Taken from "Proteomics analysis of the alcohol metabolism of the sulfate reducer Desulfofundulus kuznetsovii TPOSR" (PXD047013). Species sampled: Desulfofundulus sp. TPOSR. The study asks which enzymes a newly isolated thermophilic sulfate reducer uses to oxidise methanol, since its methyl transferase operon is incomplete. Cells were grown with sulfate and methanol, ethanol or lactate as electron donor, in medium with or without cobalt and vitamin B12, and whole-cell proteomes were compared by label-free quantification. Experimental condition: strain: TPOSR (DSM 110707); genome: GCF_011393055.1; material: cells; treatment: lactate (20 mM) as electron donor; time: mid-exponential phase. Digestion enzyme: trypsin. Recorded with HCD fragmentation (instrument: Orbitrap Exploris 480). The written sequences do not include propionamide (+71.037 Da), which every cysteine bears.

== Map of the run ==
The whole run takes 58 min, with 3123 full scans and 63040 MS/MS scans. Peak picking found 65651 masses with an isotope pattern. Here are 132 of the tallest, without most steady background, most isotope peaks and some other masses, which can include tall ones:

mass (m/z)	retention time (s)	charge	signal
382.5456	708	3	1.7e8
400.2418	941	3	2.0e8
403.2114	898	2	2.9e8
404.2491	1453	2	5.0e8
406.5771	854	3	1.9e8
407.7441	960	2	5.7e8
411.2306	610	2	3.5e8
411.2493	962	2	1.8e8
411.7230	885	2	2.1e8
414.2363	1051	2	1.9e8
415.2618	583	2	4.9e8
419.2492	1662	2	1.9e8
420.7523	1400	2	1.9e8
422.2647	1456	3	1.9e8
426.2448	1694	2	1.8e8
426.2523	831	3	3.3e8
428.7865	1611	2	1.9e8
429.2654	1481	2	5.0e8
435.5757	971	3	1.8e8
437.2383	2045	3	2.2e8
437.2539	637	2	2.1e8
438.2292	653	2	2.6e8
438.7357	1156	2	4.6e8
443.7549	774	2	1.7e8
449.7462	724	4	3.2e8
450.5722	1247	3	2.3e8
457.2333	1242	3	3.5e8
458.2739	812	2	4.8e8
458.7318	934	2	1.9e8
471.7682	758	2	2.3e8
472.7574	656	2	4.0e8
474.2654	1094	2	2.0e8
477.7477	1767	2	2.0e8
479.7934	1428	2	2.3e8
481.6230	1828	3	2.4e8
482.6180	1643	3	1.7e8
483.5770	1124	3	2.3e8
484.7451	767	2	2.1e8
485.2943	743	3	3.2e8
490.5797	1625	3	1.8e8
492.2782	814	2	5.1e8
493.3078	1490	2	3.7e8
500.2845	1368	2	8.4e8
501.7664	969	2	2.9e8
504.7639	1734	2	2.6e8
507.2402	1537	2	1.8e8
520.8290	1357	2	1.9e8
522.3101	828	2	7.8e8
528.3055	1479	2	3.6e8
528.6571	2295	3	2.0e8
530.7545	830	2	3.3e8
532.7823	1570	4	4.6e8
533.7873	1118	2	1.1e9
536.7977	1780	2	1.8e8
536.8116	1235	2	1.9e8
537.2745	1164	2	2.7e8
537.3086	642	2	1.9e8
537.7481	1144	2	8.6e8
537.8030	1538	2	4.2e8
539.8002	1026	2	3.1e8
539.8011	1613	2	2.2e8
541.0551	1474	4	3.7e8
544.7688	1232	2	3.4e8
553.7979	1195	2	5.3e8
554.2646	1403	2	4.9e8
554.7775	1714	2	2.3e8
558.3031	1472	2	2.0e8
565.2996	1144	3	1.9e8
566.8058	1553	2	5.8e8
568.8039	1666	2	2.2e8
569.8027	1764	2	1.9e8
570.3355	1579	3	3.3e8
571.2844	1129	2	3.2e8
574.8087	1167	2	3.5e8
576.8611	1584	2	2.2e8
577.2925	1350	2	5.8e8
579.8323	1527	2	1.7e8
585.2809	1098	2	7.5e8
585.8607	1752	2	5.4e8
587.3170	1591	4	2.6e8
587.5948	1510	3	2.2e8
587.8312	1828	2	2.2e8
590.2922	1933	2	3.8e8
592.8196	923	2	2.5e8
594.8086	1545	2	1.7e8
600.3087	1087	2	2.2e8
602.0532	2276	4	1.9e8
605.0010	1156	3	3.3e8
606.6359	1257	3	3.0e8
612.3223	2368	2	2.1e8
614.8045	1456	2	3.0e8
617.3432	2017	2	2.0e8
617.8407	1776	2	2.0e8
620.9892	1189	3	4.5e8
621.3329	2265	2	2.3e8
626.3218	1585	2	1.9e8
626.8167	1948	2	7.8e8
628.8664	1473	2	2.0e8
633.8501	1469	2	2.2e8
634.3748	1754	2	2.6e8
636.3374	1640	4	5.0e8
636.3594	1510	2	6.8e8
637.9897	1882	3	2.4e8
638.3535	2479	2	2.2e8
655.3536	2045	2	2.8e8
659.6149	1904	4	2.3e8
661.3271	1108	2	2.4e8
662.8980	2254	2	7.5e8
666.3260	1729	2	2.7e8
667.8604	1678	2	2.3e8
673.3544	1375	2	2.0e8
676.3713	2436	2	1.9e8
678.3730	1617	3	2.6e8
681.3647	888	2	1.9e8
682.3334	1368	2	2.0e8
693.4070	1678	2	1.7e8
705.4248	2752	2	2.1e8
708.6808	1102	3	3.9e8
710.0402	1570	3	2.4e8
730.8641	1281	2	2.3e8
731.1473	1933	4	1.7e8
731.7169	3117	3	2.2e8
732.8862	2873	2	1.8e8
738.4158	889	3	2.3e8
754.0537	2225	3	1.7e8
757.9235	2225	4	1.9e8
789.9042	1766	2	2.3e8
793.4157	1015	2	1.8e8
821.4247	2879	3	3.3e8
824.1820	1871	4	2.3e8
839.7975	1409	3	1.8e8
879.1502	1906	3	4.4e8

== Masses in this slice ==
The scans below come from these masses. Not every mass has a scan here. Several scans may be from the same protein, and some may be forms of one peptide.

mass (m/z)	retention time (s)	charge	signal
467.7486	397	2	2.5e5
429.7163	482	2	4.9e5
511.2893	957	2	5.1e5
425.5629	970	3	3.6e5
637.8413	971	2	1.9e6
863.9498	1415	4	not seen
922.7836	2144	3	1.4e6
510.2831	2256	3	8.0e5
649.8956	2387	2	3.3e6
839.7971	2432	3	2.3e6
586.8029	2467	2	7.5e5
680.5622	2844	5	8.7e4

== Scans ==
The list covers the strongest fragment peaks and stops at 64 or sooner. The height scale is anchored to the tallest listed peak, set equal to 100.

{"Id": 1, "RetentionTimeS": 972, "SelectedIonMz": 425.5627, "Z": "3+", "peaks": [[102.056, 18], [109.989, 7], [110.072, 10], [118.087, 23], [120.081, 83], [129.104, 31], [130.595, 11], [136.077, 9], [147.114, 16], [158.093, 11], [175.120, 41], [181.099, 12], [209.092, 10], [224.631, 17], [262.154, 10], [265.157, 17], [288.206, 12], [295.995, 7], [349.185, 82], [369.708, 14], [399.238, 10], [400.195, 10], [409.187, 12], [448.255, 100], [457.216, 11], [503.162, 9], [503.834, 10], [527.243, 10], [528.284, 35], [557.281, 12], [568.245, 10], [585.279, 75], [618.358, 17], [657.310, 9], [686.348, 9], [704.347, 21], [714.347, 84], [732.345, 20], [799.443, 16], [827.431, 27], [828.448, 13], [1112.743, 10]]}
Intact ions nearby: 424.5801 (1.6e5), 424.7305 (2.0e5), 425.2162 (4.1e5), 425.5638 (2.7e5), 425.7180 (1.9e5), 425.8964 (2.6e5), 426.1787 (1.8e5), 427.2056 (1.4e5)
Peak identities: 102.056 = E immonium, 158.093 = y1-NH3, 175.120 = y1, 224.631 = y4++, 262.154 = y2, 349.185 = y3, 399.238 = b3, 448.255 = y4, 528.284 = b4, 618.358 = y6, 686.348 = a6, 714.347 = b6, 827.431 = b7
Leading candidate: RLEEEGLVSSR, 0.99

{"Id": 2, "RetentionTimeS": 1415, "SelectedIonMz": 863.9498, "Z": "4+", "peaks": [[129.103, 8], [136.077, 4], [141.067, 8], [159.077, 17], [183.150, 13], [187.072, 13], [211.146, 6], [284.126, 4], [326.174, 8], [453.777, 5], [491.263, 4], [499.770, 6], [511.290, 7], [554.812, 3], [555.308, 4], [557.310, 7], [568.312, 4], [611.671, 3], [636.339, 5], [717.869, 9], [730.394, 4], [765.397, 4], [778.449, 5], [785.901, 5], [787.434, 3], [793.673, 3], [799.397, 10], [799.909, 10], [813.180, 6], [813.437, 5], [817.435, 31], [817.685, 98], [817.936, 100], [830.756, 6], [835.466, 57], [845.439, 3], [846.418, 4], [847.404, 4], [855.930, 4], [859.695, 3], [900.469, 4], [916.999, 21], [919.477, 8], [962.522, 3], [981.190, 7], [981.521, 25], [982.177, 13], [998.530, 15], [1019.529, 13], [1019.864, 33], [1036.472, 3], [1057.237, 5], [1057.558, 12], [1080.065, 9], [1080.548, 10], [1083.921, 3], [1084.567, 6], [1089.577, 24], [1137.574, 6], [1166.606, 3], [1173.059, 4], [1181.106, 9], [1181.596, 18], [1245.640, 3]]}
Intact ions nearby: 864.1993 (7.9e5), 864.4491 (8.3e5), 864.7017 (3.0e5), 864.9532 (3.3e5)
Peak identities: no assignments
Leading candidate: not identified

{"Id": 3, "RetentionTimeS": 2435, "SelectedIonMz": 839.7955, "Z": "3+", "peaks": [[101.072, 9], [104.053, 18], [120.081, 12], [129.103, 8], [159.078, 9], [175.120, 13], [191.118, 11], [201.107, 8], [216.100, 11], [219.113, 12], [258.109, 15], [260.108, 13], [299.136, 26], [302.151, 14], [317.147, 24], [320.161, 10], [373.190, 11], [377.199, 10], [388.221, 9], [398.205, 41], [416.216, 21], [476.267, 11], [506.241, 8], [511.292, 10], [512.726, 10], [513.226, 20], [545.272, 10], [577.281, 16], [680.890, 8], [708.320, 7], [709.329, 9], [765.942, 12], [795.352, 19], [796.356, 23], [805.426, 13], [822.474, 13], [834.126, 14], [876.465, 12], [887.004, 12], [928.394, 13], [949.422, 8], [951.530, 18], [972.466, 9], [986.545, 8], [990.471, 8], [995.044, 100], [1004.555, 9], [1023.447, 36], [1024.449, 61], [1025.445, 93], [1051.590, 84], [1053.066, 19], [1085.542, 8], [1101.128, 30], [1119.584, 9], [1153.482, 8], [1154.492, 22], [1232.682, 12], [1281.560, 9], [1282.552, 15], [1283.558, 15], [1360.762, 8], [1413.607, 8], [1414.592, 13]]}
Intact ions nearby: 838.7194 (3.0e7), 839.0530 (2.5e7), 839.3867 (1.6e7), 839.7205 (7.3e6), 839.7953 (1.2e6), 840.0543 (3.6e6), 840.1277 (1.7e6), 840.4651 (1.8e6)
Peak identities: no assignments
Leading candidate: not identified
A peptide near this m/z would explain some peaks: AFTATAGPGNTLMQEPMSMAEAMR (3+, m/z 838.39): 175.120 = y1, 219.113 = b2, 320.161 = b3, 377.199 = y3, 506.241 = y4, 708.320 = y6, 795.352 = y7, 1023.447 = y9

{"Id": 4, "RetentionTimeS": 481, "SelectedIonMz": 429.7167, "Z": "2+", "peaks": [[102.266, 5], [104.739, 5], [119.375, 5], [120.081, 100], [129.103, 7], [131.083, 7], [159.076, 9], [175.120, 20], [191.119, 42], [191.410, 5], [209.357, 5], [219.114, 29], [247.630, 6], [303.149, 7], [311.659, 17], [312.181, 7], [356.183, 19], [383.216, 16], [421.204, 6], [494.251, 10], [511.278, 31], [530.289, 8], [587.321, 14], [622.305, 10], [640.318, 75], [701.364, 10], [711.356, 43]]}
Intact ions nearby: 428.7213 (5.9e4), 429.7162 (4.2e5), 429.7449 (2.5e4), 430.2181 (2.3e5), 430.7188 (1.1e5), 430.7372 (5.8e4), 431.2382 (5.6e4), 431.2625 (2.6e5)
Peak identities: 120.081 = F immonium, 175.120 = y1, 191.119 = a2, 219.114 = b2, 247.630 = y4-NH3++, 311.659 = y5-H2O++, 312.181 = y2, 356.183 = y6++, 383.216 = y3, 421.204 = precursor-NH3++, 494.251 = y4-NH3, 511.278 = y4, 622.305 = y5-H2O, 640.318 = y5, 711.356 = y6
Leading candidate: FAEQAHR, 0.99

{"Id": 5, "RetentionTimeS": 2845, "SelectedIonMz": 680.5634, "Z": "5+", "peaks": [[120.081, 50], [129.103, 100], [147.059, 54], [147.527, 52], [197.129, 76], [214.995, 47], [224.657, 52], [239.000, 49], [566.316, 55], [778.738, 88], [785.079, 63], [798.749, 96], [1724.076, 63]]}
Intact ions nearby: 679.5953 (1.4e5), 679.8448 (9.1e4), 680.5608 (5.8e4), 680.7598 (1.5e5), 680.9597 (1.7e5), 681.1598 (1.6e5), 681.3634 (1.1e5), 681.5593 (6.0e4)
Peak identities: no assignments
Leading candidate: unknown

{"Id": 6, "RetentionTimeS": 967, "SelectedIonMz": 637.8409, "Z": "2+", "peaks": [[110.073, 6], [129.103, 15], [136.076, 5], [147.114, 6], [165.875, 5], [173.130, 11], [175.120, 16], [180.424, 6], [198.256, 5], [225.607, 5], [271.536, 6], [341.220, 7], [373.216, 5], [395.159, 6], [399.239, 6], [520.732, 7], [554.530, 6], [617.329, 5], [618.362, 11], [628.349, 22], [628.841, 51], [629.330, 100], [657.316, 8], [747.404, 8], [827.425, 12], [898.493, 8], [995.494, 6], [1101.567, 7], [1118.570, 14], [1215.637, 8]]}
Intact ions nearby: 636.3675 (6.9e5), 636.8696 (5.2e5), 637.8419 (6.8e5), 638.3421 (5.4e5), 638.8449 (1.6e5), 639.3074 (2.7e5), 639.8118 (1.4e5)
Same neutral mass as scan 1, at another charge and at about the same time. Shared peaks include that scan's b3, b7, y1 and y6.
Peak identities: 175.120 = y1, 399.239 = b3, 618.362 = y6, 628.841 = precursor-H2O++, 629.330 = precursor-NH3++, 657.316 = b5, 747.404 = y7, 827.425 = b7, 1118.570 = y10
Leading candidate: RLEEEGLVSSR, 0.99

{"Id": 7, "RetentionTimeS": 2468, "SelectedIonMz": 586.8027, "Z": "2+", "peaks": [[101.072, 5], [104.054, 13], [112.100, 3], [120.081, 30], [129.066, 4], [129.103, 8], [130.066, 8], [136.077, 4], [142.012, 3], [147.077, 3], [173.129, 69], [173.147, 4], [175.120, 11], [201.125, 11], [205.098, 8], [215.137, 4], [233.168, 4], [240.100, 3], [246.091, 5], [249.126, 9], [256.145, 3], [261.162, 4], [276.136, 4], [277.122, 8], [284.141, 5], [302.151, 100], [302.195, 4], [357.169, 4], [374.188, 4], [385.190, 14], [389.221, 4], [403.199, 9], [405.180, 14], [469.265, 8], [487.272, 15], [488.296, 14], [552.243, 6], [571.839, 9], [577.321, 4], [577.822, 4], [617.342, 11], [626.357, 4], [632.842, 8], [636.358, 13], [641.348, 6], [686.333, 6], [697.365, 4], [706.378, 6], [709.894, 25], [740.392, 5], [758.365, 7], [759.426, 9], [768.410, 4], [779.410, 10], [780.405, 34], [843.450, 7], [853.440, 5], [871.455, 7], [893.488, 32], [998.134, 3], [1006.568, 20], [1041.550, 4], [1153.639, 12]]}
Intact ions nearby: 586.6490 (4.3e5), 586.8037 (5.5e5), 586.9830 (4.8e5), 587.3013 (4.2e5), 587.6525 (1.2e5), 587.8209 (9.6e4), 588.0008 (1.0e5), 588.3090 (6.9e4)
Peak identities: 104.054 = M immonium, 205.098 = y1, 246.091 = b2, 284.141 = y2-H2O, 302.151 = y2, 374.188 = b3, 385.190 = y3-H2O, 403.199 = y3, 469.265 = b4-H2O, 487.272 = b4, 686.333 = y5, 853.440 = b7-H2O, 871.455 = b7, 1041.550 = y8
Leading candidate: MNKLPWTPW, 0.99

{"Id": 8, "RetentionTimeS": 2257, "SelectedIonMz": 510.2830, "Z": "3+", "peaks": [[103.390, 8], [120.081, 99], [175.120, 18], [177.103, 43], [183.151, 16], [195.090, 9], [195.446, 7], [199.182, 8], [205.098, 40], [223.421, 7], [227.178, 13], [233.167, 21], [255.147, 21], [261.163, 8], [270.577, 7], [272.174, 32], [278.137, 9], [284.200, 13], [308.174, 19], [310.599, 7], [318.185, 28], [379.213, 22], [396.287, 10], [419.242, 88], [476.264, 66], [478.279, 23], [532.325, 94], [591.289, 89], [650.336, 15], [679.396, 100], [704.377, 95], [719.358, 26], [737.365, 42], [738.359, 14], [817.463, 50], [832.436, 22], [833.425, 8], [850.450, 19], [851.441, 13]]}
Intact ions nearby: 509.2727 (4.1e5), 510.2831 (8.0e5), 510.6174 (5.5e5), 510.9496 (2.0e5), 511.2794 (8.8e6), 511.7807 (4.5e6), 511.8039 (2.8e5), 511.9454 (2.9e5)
Peak identities: 120.081 = F immonium, 175.120 = y1, 195.090 = b2, 233.167 = internal LF-CO, 255.147 = y2-NH3, 261.163 = internal LF, 272.174 = y2, 284.200 = internal LAV, 308.174 = b3, 379.213 = b4, 419.242 = y3, 478.279 = b5, 532.325 = y4, 650.336 = b7, 679.396 = y5, 719.358 = b8-H2O, 737.365 = b8, 832.436 = b9-H2O, 850.450 = b9
Leading candidate: GHLAVGDSLFLFPR, 0.99

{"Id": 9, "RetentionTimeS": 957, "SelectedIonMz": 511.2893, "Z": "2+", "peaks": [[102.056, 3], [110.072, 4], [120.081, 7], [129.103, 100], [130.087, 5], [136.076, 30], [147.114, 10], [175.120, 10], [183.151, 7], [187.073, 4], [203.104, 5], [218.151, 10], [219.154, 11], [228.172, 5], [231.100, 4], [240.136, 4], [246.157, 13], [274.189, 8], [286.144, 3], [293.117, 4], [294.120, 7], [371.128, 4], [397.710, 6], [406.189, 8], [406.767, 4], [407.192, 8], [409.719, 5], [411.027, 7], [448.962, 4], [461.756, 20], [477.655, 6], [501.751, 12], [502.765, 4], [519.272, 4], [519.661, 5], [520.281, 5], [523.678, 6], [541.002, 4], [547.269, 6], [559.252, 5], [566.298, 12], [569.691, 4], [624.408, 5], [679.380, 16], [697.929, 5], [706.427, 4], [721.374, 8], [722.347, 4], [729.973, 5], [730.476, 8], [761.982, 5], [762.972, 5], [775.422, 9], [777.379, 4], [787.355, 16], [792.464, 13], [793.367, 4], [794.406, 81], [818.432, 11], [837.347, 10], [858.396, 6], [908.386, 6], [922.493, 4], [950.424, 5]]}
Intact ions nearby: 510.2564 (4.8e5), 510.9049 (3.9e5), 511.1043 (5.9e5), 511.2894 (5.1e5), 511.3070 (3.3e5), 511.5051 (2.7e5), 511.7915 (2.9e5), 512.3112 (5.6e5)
Peak identities: 102.056 = E immonium, 136.076 = Y immonium, 175.120 = y1, 228.172 = b2, 274.189 = y2, 397.710 = y6++, 461.756 = y7++, 520.281 = internal KDIY, 566.298 = y4, 679.380 = y5, 777.379 = y6-NH3, 794.406 = y6, 922.493 = y7
Leading candidate: VKDIYEVR, 0.90

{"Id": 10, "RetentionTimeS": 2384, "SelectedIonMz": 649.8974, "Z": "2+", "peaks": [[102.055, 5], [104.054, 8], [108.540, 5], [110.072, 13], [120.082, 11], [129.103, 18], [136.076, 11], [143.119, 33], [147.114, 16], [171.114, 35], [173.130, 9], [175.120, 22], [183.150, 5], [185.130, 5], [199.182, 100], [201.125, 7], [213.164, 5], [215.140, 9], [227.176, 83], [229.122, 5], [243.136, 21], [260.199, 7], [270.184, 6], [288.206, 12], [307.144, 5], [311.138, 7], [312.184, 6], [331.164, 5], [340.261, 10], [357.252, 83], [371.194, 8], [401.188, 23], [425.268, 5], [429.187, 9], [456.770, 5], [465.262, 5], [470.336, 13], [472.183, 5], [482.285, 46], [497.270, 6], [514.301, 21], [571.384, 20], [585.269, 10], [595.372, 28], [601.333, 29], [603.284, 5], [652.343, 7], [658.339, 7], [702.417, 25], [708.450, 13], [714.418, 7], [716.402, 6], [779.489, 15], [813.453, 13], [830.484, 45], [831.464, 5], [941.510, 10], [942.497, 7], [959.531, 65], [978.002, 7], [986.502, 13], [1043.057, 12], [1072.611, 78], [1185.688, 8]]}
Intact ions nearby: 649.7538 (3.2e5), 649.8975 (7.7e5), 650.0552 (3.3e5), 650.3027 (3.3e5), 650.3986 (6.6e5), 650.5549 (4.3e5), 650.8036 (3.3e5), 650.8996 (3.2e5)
Peak identities: 102.055 = E immonium, 104.054 = M immonium, 129.103 = y1-H2O, 147.114 = y1, 199.182 = a2, 215.140 = internal TL, 227.176 = b2, 243.136 = internal LE, 260.199 = y2, 340.261 = b3, 357.252 = y3, 371.194 = internal LEQ, 470.336 = y4, 571.384 = y5, 813.453 = y7-NH3, 830.484 = y7, 941.510 = y8-H2O, 942.497 = y8-NH3, 959.531 = y8, 1072.611 = y9, 1185.688 = y10
Leading candidate: LLLEQMTLPLK, 0.99

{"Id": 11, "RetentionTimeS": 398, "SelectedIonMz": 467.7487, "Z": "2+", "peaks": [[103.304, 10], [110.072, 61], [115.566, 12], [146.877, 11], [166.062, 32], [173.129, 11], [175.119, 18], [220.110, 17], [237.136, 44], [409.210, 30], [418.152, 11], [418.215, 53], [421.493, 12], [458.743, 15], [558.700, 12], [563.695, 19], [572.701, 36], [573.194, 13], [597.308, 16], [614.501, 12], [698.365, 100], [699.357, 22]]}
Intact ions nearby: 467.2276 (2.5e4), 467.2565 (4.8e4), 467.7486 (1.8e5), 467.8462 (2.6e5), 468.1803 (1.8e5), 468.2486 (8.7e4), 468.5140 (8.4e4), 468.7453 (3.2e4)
Peak identities: 110.072 = H immonium, 175.119 = y1, 237.136 = b2, 409.210 = y7-H2O++, 418.215 = y7++, 458.743 = precursor-H2O++, 597.308 = y5, 698.365 = y6
Leading candidate: VHTEVGHR, 0.85

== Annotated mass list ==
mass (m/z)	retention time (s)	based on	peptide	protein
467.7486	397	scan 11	VHTEVGHR	GTP diphosphokinase (A0A1M6LXS8)
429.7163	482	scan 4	FAEQAHR	GTP diphosphokinase (A0A1M6LXS8)
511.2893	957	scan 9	VKDIYEVR	GTP diphosphokinase (A0A1M6LXS8)
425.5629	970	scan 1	RLEEEGLVSSR	PadR family transcriptional regulator (A0A6N7IMQ6)
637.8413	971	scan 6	RLEEEGLVSSR	PadR family transcriptional regulator (A0A6N7IMQ6)
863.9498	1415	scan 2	unknown	-
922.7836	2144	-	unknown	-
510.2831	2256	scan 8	GHLAVGDSLFLFPR	Lipooligosaccharide transport system ATP-binding protein (A0A1M6HMP5)
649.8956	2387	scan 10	LLLEQMTLPLK	HepT-like domain-containing protein (A0A1M6HQP1)
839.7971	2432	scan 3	unknown	-
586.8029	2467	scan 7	MNKLPWTPW	DUF499 domain-containing protein (A0A6N7ISI3)
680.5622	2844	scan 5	unknown	-

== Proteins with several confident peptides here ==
- Scans 4, 9 and 11: 3 peptides of GTP diphosphokinase (SAMN02745219_03271, A0A1M6LXS8, Desulfofundulus thermosubterraneus). These scans cover residues 40-46, 423-430 and 718-725 of its 728 residues.